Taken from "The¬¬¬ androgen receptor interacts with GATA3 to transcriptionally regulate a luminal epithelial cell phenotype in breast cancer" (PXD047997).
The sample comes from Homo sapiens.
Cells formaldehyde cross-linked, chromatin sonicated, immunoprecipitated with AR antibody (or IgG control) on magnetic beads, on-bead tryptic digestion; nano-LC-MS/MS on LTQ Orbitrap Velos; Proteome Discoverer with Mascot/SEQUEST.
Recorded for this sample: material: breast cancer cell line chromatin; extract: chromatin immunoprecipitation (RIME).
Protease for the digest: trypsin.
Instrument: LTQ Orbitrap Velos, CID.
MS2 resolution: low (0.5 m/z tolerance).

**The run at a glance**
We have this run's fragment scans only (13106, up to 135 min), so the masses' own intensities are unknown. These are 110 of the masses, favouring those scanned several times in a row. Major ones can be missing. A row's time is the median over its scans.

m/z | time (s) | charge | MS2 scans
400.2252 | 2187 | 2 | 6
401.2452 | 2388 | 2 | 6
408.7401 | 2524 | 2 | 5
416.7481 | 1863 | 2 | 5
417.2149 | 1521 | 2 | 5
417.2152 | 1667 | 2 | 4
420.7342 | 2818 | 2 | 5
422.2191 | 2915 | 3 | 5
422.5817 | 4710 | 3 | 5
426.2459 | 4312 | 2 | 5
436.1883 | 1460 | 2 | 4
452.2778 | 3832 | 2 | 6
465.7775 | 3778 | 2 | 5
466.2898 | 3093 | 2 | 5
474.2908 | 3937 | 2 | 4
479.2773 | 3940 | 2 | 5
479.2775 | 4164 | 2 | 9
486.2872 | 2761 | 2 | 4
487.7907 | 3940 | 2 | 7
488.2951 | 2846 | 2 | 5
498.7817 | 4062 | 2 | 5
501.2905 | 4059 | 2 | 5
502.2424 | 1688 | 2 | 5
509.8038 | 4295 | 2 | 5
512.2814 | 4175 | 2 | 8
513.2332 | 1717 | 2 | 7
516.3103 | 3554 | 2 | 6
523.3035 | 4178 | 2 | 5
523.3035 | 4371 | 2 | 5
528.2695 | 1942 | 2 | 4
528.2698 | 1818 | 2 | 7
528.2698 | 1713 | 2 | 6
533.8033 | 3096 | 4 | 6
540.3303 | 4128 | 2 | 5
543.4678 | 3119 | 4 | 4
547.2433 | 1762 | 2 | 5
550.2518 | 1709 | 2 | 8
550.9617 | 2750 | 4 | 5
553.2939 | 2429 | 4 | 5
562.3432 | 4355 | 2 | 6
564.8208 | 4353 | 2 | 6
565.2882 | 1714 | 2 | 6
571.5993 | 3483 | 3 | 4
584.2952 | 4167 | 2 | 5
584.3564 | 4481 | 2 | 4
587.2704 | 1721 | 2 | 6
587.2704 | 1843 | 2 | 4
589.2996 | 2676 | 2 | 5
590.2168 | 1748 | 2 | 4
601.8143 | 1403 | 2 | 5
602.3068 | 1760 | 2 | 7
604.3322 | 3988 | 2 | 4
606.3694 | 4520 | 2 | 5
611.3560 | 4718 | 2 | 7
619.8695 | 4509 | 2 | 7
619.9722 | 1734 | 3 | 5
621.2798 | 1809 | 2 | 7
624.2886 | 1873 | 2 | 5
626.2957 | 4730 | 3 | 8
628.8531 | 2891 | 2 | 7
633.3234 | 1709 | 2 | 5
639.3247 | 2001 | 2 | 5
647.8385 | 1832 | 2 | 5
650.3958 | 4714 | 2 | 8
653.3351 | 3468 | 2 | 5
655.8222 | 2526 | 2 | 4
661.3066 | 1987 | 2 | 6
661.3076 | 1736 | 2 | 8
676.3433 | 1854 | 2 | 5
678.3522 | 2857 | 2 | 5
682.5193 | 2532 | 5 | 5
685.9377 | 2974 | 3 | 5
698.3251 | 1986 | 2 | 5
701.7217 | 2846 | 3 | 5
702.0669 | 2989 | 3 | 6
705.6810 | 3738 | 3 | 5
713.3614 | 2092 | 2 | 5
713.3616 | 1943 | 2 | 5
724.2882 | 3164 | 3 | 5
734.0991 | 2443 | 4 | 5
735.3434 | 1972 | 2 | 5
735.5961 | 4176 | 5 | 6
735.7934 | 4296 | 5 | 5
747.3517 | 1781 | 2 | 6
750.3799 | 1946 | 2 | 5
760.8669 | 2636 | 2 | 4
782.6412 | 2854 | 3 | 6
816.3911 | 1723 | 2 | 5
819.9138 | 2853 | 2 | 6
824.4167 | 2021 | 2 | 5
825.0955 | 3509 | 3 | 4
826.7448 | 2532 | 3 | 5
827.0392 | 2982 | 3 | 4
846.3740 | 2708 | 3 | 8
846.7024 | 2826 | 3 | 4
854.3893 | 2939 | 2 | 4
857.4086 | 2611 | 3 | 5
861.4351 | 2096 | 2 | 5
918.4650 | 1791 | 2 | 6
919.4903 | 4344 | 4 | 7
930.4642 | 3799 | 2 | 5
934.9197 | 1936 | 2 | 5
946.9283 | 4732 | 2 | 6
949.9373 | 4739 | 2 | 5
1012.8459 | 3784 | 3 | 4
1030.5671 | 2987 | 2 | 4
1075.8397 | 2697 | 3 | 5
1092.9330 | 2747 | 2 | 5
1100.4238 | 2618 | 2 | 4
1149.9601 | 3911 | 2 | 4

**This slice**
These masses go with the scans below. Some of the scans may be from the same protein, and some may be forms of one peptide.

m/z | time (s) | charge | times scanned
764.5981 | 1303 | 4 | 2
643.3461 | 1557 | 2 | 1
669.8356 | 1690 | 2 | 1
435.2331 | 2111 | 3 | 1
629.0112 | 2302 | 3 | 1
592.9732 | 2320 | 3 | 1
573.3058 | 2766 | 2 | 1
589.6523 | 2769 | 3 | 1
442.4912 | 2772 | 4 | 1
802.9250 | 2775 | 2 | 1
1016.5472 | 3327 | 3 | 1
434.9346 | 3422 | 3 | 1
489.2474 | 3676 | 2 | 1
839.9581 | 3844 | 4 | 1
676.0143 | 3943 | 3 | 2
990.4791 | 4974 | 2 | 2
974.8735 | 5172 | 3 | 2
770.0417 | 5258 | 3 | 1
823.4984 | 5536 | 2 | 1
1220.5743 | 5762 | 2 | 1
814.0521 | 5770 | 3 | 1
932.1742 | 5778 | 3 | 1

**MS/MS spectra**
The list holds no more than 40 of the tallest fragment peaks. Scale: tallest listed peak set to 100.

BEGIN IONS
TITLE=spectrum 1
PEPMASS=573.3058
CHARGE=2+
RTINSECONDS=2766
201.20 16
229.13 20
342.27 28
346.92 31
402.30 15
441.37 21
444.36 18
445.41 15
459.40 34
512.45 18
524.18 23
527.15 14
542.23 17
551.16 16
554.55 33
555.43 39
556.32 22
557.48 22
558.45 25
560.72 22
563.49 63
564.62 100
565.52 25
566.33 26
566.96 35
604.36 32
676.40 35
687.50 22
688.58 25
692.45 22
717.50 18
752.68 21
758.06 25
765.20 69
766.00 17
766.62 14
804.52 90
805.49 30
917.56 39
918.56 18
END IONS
Fragment matches: 402.30: y4, 604.36: y6, 717.50: y7, 804.52: y8, 917.56: y9, 459.40: y9++, 229.13: b2, 342.27: b3, 542.23: b5, 201.20: a2 or y2-NH3, 564.62: precursor-H2O++, 805.49: y8 isotope, 918.56: y9 isotope
Rank 1: DLISLDSSPAK, secure

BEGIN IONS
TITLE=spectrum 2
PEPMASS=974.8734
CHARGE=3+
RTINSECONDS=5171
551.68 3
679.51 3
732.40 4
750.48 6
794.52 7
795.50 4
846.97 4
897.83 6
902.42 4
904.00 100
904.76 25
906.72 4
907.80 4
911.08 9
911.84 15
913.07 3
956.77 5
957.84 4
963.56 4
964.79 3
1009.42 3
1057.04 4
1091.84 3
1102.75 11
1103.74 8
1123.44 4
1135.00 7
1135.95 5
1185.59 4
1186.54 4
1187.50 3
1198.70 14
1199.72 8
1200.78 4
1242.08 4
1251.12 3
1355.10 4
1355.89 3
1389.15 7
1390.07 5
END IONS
Fragment matches: 679.51: y5, 1102.75: y9, 911.08: b16++, 1103.74: y9 isotope
Rank 1: KLTPELTPFVLFTGFEPVQVQQYIK, probable

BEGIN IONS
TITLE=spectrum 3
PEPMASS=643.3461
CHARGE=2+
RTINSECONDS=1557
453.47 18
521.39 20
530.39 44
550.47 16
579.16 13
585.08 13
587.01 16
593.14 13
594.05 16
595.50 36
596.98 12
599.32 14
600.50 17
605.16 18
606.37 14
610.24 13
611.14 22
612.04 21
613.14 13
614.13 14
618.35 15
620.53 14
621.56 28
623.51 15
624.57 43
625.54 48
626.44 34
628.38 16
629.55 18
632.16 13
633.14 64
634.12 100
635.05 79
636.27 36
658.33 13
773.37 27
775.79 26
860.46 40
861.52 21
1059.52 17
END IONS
Fragment matches: 658.33: y5, 773.37: y6, 860.46: y7, 1059.52: y9, 530.39: y9++, 587.01: y10++, 628.38: b6, 610.24: b6-H2O, 634.12: precursor-H2O++, 861.52: y7 isotope
Rank 1: ILAQSN(+0.98)NQQLR, probable

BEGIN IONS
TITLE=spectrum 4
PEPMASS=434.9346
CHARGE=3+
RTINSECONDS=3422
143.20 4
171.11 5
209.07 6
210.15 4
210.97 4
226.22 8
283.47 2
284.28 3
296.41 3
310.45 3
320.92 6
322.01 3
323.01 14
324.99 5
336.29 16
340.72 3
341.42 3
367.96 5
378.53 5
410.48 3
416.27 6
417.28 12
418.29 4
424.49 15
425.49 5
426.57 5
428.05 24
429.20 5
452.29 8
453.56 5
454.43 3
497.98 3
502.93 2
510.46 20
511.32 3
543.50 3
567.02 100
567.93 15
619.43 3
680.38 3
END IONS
Fragment matches: 452.29: y8++, 502.93: y9++, 567.02: y10++, 171.11: b2, 424.49: b8++, 510.46: y5-NH3, 143.20: a2, 511.32: y5-NH3 isotope
Rank 1: GLKTGYRAVPLK, probable

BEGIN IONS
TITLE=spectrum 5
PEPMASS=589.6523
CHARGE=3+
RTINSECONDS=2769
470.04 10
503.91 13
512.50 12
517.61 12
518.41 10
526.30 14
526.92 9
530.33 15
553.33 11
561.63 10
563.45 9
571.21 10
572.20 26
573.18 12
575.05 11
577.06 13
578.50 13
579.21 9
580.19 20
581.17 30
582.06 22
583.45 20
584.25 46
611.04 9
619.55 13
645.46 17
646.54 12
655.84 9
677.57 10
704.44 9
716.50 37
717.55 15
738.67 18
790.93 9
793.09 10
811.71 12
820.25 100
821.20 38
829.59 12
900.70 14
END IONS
Fragment matches: 530.33: y5, 645.46: y6, 716.50: y7, 829.59: y8, 900.70: y9, 738.67: y14++, 820.25: y15++, 470.04: b8++, 526.30: b9++, 619.55: b11++, 717.55: y7 isotope
Rank 1: KYGKDFQAIADVIGNK, probable

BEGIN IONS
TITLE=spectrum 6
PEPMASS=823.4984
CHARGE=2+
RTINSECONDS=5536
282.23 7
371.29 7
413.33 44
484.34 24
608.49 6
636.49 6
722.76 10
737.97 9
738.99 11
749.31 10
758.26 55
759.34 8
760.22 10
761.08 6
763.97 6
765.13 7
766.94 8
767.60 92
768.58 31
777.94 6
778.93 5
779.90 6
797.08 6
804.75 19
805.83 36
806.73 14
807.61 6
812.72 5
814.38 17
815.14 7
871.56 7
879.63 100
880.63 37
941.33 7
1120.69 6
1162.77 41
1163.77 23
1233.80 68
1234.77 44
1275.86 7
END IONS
Fragment matches: 413.33: y4, 767.60: y8, 880.63: y9, 1162.77: y12, 1275.86: y13, 371.29: b4, 484.34: b5, 879.63: b9, 1120.69: b12, 1233.80: b13, 814.38: precursor-H2O++, 768.58: y8 isotope, 1163.77: y12 isotope, 1234.77: b13 isotope
Rank 1: ISGLLPQGLPGSIPLAL, probable

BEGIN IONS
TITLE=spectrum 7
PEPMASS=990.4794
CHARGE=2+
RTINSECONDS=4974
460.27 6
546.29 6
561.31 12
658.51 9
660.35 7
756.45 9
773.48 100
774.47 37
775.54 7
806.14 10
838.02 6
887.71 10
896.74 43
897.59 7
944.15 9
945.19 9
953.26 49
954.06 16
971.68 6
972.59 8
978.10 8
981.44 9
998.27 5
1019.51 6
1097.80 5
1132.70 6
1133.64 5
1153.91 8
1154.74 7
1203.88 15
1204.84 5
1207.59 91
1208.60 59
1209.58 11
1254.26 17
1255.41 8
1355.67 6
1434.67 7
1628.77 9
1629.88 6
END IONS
Fragment matches: 1207.59: y10, 1434.67: y12, 546.29: b5, 660.35: b6, 773.48: b7, 998.27: b9, 1355.67: b12, 1628.77: b14, 756.45: b7-NH3, 774.47: b7 isotope, 1208.60: y10 isotope, 1629.88: b14 isotope
Rank 1: DPSFVNIPQQTQSWYLG, probable

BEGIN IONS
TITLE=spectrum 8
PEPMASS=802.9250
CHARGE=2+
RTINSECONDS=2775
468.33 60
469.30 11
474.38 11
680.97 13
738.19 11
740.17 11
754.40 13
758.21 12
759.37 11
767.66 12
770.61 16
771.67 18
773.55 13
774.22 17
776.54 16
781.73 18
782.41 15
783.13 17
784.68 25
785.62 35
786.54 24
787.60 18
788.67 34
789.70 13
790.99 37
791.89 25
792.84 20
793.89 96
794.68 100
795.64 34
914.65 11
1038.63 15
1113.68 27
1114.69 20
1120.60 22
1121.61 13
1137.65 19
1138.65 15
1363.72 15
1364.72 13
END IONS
Fragment matches: 468.33: y4, 1113.68: y10, 1363.72: y12, 1038.63: b9, 1137.65: b10, 474.38: b4-H2O, 1120.60: b10-NH3, 793.89: precursor-H2O++, 469.30: y4 isotope, 1114.69: y10 isotope, 1121.61: b10-NH3 isotope, 1138.65: b10 isotope, 1364.72: y12 isotope
Rank 1: QISYPYSAQVPPVR, probable

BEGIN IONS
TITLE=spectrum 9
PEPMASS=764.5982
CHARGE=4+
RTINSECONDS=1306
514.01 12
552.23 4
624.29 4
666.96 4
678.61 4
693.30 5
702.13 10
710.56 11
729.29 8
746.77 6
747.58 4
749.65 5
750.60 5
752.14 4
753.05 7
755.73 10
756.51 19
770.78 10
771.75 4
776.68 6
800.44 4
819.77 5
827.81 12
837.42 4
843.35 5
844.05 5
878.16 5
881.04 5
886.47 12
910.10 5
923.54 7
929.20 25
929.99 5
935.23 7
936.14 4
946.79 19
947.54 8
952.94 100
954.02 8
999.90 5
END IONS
Fragment matches: 514.01: y16+++, 827.81: y17++, 878.16: y18++, 886.47: y26+++, 729.29: b8, 800.44: b9
Rank 1: AEAGAEAEAEEENTNPSSSGSAHSVAKEPAK, probable

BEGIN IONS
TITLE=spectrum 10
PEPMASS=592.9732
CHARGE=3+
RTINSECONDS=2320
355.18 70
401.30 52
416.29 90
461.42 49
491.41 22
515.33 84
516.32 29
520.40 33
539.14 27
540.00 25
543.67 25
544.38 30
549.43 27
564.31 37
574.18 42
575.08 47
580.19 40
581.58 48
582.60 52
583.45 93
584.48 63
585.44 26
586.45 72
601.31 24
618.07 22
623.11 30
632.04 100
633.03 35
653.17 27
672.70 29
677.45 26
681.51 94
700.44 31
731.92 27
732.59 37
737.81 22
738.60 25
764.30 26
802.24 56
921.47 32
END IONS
Fragment matches: 416.29: y3, 515.33: y4, 586.45: y5, 700.44: y6, 543.67: y9++, 653.17: y11++, 539.14: b9++, 632.04: b11++, 681.51: b12++, 737.81: b13++, 802.24: b14++, 516.32: y4 isotope
Rank 1: KMNVAFEEQNAVLQR, secure

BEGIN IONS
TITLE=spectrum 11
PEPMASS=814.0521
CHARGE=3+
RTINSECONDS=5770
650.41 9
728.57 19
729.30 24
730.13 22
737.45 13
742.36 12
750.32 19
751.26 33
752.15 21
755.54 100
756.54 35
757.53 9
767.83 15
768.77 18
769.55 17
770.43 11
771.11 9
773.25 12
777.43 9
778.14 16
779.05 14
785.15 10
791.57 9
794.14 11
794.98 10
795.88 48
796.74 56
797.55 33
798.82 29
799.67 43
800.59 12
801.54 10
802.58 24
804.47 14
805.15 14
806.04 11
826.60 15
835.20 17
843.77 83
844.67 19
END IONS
Fragment matches: 755.54: y8, 751.26: b12++, 843.77: b14++, 756.54: y8 isotope
Rank 1: MEDLMQVYDQFTLAPPLPSASS, uncertain

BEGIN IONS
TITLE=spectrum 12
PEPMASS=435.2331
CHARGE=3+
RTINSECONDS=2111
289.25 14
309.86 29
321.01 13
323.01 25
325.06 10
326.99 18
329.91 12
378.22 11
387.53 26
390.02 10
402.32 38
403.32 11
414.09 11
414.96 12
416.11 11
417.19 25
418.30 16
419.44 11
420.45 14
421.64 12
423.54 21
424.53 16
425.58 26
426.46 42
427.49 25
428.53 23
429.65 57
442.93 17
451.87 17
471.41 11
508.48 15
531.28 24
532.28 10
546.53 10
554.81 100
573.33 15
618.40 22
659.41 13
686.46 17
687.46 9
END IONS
Fragment matches: 402.32: y4, 423.54: y8++, 531.28: y10++, 659.41: b6, 451.87: b8++, 429.65: precursor-H2O+++, 403.32: y4 isotope
Rank 1: ELTDAESRALAK, probable

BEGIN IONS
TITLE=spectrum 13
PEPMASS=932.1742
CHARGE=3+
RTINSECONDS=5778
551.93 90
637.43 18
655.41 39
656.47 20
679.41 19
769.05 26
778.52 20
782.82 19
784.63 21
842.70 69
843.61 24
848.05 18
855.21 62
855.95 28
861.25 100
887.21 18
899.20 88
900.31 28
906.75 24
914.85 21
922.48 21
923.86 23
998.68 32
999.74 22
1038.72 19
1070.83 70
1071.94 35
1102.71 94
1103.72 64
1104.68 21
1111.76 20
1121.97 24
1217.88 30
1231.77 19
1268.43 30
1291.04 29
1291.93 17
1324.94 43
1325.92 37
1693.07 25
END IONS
Fragment matches: 679.41: y5, 778.52: y6, 906.75: y7, 1102.71: y9, 551.93: y9++, 1231.77: y10, 769.05: y13++, 842.70: y14++, 899.20: y15++, 1070.83: y18++, 1291.04: y22++, 655.41: b6, 998.68: b9, 1111.76: b10, 782.82: b14++, 1693.07: b15, 1268.43: b22++, 1324.94: b23++, 637.43: b6-H2O, 656.47: b6 isotope, 999.74: b9 isotope, 1103.72: y9 isotope
Rank 1: LTPELTPFVLFTGFEPVQVQQYIK, probable

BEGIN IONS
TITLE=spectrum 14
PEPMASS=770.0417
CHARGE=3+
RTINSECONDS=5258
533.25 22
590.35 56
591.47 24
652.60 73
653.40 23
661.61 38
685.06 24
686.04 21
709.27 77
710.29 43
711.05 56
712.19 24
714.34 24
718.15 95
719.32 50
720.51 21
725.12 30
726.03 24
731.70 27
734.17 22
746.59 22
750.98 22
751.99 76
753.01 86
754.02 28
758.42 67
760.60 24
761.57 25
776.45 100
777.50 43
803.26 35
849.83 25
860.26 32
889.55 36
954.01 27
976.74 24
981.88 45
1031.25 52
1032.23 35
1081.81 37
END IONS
Fragment matches: 533.25: y5, 590.35: y6, 776.45: y8, 889.55: y9, 652.60: y13++, 709.27: y14++, 849.83: y17++, 976.74: y19++, 860.26: b16++, 1031.25: b20++, 1081.81: b21++, 661.61: b13-H3PO4++, 718.15: b14-H3PO4++, 746.59: b15-H3PO4++, 591.47: y6 isotope, 777.50: y8 isotope
Rank 1: DLQSS(+79.97)PPSLPLGFLGEGDAVTK, uncertain / DLQS(+79.97)SPPSLPLGFLGEGDAVTK, outside chance / DLQSSPPS(+79.97)LPLGFLGEGDAVTK, outside chance

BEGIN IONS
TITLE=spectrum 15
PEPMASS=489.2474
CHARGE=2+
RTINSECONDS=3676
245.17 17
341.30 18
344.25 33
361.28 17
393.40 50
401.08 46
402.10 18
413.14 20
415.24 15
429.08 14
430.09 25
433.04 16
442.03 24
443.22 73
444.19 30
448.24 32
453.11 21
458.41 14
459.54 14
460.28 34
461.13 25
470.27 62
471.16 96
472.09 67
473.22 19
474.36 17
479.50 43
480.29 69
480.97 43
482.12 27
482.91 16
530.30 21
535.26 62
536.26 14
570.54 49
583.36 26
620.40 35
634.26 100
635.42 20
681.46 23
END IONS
Fragment matches: 361.28: y2, 448.24: y3, 535.26: y4, 634.26: y5, 245.17: b2, 344.25: b3, 443.22: b4, 530.30: b5, 415.24: a4, 480.29: precursor-H2O++, 444.19: b4 isotope, 536.26: y4 isotope, 635.42: y5 isotope
Rank 1: (+42.01)-AMVVSSWR, secure

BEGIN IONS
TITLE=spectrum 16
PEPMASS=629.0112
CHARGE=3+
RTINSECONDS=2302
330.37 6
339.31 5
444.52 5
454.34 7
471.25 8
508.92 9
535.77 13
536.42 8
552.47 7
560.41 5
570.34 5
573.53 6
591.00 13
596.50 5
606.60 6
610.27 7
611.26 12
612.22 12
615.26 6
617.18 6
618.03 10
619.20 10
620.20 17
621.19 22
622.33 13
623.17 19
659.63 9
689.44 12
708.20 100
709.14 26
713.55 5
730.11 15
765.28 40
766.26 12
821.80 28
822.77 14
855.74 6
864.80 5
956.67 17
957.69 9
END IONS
Fragment matches: 330.37: y5++, 560.41: y9++, 611.26: y10++, 708.20: y12++, 765.28: y13++, 821.80: y14++, 591.00: y15+++, 471.25: b4, 339.31: b3-H2O, 454.34: b4-NH3, 659.63: y5 or y11++, 623.17: precursor-H2O+++
Rank 1: DKLNPPTPSIYLENKR, secure

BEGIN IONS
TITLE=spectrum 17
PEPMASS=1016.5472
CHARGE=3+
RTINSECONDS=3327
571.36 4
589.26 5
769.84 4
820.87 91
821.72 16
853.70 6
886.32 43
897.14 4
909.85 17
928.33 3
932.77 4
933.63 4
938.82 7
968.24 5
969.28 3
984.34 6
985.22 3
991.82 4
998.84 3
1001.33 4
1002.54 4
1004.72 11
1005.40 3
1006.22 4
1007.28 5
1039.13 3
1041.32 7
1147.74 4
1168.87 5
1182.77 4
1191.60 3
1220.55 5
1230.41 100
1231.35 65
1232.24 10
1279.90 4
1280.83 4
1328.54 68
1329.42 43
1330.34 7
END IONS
Fragment matches: 1230.41: y24++, 820.87: y24+++, 1328.54: y26++, 589.26: b6, 968.24: b10, 909.85: y27+++ or b19-NH3++, 969.28: b10 isotope
Rank 1: FSSAPVPPNALSSSPAPNIQTGRPLVLSSR, probable

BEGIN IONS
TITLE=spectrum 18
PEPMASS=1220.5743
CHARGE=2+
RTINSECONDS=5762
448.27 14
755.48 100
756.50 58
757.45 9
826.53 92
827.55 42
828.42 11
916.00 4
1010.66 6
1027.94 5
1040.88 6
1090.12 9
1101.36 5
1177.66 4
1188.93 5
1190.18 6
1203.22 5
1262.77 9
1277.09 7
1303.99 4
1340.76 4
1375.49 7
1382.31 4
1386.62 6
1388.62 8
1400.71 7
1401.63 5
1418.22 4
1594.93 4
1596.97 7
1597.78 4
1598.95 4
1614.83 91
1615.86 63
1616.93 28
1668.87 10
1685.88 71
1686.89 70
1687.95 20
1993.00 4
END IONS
Fragment matches: 448.27: y5, 755.48: y8, 826.53: y9, 1010.66: b8, 1400.71: b11, 1614.83: b13, 1685.88: b14, 1993.00: b17, 1668.87: b14-NH3, 756.50: y8 isotope, 827.55: y9 isotope, 1401.63: b11 isotope, 1615.86: b13 isotope, 1686.89: b14 isotope
Rank 1: MEDLMQVYDQFTLAPPLPSASS, uncertain

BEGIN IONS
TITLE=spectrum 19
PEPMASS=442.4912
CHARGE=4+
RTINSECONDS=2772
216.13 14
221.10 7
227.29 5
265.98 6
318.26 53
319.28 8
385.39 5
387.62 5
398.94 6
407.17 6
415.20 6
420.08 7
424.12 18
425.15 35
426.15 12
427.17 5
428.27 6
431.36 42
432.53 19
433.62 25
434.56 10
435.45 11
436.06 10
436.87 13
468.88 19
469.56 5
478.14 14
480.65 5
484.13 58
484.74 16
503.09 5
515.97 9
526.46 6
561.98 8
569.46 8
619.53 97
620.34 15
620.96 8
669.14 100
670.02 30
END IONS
Fragment matches: 318.26: y3, 431.36: y4, 216.13: y4++, 415.20: y8++, 526.46: b9++, 561.98: b10++, 619.53: b11++, 669.14: b12++, 484.13: b13+++
Rank 1: KYGKDFQAIADVIGNK, secure

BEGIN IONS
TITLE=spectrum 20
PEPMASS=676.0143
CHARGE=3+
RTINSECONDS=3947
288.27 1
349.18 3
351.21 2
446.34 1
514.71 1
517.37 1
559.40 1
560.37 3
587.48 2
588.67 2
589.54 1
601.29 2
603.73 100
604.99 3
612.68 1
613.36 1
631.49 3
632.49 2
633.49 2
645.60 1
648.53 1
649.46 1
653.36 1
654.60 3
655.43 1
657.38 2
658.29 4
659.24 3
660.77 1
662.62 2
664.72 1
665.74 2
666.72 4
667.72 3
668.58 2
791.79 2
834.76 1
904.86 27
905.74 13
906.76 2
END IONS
Fragment matches: 666.72: y13++, 904.86: y18++, 603.73: y18+++, 604.99: b12++
Rank 1: SMPGKPPGMDPIGIMASALR, secure

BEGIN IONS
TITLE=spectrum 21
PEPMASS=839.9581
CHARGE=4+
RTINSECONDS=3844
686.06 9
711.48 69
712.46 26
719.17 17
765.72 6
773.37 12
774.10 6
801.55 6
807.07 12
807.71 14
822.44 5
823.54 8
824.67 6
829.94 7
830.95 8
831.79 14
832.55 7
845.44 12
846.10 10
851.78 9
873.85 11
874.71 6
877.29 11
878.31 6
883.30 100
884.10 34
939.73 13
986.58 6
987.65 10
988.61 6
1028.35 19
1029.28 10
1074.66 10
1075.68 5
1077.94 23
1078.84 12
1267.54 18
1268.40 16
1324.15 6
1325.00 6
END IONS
Fragment matches: 711.48: y7, 851.78: b17++, 1028.35: b21++, 686.06: b21+++, 1077.94: b22++, 773.37: b23+++, 1267.54: b25++, 845.44: b25+++, 807.07: b16-H2O++ or b24+++, 883.30: b26+++ or y18-H2O++, 712.46: y7 isotope
Rank 1: DLLPHPVLGRPPAPLGAPQGAVYTDIPAPEAAR, uncertain

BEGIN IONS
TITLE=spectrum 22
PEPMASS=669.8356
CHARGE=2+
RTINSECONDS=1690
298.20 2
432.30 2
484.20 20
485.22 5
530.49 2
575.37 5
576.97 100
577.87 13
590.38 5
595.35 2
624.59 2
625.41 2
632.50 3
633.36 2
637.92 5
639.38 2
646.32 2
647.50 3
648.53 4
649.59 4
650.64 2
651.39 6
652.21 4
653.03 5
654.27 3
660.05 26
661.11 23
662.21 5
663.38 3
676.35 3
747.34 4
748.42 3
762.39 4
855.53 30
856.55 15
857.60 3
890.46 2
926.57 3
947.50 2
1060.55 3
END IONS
Fragment matches: 590.38: y6, 855.53: y9, 926.57: y10, 576.97: y12++, 484.20: b5, 485.22: b5 isotope, 856.55: y9 isotope
Rank 1: GEPEAPPASGLASR, probable

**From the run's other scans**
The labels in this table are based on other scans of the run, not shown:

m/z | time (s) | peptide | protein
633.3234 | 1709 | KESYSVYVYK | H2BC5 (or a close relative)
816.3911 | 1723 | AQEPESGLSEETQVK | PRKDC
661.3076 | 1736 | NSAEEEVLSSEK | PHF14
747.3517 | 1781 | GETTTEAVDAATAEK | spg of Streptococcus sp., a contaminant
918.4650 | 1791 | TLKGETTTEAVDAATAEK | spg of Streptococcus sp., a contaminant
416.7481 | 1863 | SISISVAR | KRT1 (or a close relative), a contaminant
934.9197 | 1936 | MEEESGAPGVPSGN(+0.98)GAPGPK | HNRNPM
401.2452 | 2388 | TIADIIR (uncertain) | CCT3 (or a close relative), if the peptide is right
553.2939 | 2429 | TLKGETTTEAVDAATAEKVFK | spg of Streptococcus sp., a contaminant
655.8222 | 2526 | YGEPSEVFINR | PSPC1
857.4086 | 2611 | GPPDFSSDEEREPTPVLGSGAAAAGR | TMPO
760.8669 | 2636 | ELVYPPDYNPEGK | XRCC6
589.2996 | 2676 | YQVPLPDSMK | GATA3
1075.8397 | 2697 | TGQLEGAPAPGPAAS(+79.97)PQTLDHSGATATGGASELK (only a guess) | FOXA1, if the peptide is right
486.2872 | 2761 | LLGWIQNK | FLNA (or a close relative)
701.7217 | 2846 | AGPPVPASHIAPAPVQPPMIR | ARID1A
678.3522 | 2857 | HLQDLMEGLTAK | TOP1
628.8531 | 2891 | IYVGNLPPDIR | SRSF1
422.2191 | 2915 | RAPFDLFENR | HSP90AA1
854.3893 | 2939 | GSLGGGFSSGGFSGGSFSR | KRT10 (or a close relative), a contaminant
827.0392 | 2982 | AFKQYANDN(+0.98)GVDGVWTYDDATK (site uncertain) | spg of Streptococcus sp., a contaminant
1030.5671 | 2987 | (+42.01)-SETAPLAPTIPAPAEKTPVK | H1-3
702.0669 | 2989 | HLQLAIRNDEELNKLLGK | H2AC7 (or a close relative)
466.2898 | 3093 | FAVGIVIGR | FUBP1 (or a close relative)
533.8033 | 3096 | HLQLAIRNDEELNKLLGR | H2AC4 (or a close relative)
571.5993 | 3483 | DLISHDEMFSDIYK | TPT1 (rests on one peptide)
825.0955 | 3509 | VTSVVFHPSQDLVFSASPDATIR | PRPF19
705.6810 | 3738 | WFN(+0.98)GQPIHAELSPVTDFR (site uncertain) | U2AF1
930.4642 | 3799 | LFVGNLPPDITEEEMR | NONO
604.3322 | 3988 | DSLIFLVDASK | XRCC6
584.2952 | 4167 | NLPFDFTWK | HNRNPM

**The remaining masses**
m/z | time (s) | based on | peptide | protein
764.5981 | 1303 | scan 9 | AEAGAEAEAEEENTNPSSSGSAHSVAKEPAK | HOXC11
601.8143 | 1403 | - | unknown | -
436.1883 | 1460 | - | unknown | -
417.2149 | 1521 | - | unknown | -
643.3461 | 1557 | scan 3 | ILAQSN(+0.98)NQQLR | NCOA6
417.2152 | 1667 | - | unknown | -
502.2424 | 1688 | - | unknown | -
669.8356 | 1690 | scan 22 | GEPEAPPASGLASR | HOXC11
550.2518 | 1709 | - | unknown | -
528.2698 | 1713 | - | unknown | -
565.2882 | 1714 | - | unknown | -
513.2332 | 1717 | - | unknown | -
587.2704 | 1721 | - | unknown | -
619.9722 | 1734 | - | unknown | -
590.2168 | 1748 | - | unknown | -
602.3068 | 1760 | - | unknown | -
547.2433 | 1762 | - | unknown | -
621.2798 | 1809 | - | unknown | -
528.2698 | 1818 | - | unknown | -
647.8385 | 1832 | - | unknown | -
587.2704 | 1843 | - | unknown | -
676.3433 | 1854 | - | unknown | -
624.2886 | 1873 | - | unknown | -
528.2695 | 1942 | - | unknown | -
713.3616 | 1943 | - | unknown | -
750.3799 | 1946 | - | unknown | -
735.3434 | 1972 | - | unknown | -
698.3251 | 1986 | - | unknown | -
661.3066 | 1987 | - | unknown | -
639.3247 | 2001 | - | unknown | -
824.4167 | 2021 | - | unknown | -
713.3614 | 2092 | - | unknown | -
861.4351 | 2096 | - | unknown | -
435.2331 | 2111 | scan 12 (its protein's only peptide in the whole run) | ELTDAESRALAK | TFEB (rests on one peptide)
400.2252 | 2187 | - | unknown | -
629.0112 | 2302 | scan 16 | DKLNPPTPSIYLENKR | KDM6A (or a close relative)
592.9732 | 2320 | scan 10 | KMNVAFEEQNAVLQR | HMG20B
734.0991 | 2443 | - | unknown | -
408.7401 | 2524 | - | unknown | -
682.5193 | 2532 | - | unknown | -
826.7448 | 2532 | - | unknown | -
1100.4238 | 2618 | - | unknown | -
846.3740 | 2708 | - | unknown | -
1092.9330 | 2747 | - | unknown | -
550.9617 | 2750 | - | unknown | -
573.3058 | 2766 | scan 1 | DLISLDSSPAK | SOX13
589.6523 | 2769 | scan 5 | KYGKDFQAIADVIGNK | RCOR3
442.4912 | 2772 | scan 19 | KYGKDFQAIADVIGNK | RCOR3
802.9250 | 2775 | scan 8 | QISYPYSAQVPPVR | HOXC11
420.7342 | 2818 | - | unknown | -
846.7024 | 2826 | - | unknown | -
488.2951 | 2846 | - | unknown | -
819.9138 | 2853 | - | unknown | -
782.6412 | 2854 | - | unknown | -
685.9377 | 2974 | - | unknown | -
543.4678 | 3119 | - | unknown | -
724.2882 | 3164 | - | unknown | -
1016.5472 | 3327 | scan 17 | FSSAPVPPNALSSSPAPNIQTGRPLVLSSR | NCOA6
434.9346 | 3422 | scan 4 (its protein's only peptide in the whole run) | GLKTGYRAVPLK | PLCG1 (rests on one peptide)
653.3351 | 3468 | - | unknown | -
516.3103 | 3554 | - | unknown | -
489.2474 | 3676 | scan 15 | (+42.01)-AMVVSSWR | NR2F1
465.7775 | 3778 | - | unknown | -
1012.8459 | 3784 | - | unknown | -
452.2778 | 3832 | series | likely a PEG-type polymer or detergent, in a series 44.026 Da apart in neutral mass | -
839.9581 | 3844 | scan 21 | DLLPHPVLGRPPAPLGAPQGAVYTDIPAPEAAR (uncertain) | HOXC13, if the peptide is right
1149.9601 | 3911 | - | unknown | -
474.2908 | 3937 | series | likely a PEG-type polymer or detergent, in a series 44.026 Da apart in neutral mass | -
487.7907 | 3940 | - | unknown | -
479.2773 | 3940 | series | likely a PEG-type polymer or detergent, in a series 44.026 Da apart in neutral mass | -
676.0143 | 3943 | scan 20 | SMPGKPPGMDPIGIMASALR | TLE3
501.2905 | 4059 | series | likely a PEG-type polymer or detergent, in a series 44.026 Da apart in neutral mass | -
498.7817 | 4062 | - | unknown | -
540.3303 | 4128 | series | likely a PEG-type polymer or detergent, in a series 44.026 Da apart in neutral mass | -
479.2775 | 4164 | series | likely a PEG-type polymer or detergent, in a series 44.026 Da apart in neutral mass | -
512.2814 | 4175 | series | likely a PEG-type polymer or detergent, in a series 44.026 Da apart in neutral mass | -
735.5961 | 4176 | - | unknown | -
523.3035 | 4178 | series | likely a PEG-type polymer or detergent, in a series 44.026 Da apart in neutral mass | -
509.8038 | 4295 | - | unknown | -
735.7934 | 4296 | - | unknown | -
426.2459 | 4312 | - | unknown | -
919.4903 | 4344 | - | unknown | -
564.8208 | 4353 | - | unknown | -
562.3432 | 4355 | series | likely a PEG-type polymer or detergent, in a series 44.026 Da apart in neutral mass | -
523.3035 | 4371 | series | likely a PEG-type polymer or detergent, in a series 44.026 Da apart in neutral mass | -
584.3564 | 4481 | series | likely a PEG-type polymer or detergent, in a series 44.026 Da apart in neutral mass | -
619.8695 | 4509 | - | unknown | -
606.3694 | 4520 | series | likely a PEG-type polymer or detergent, in a series 44.026 Da apart in neutral mass | -
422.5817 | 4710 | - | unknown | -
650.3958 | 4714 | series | likely a PEG-type polymer or detergent, in a series 44.026 Da apart in neutral mass | -
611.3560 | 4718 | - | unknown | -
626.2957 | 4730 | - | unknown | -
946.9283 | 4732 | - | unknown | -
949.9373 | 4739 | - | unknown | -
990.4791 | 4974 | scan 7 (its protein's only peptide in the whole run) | DPSFVNIPQQTQSWYLG | NFIA (rests on one peptide)
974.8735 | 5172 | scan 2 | KLTPELTPFVLFTGFEPVQVQQYIK | PAXIP1
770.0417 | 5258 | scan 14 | DLQSS(+79.97)PPSLPLGFLGEGDAVTK (site uncertain) | SOX13
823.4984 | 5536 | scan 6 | ISGLLPQGLPGSIPLAL | CASZ1
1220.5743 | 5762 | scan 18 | MEDLMQVYDQFTLAPPLPSASS (uncertain) | KDM6A, if the peptide is right
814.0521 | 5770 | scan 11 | MEDLMQVYDQFTLAPPLPSASS (uncertain) | KDM6A, if the peptide is right
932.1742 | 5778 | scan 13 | LTPELTPFVLFTGFEPVQVQQYIK | PAXIP1

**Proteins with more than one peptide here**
- Scans 1 and 14: 2 peptides of Transcription factor SOX-13 (SOX13, Q9UN79). These scans cover residues 331-352 and 379-389 of its 622 residues.
- Scans 2 and 13: 2 peptides of PAX-interacting protein 1 (PAXIP1, Q6ZW49). These scans cover residues 860-884 of its 1069 residues.
- Scans 3 and 17: 2 peptides of Nuclear receptor coactivator 6 (NCOA6, Q14686). These scans cover residues 110-120 and 1708-1737 of its 2063 residues.
- Scans 8, 9 and 22: 3 peptides of Homeobox protein Hox-C11 (HOXC11, O43248). These scans cover residues 58-71 and 179-223 of its 304 residues.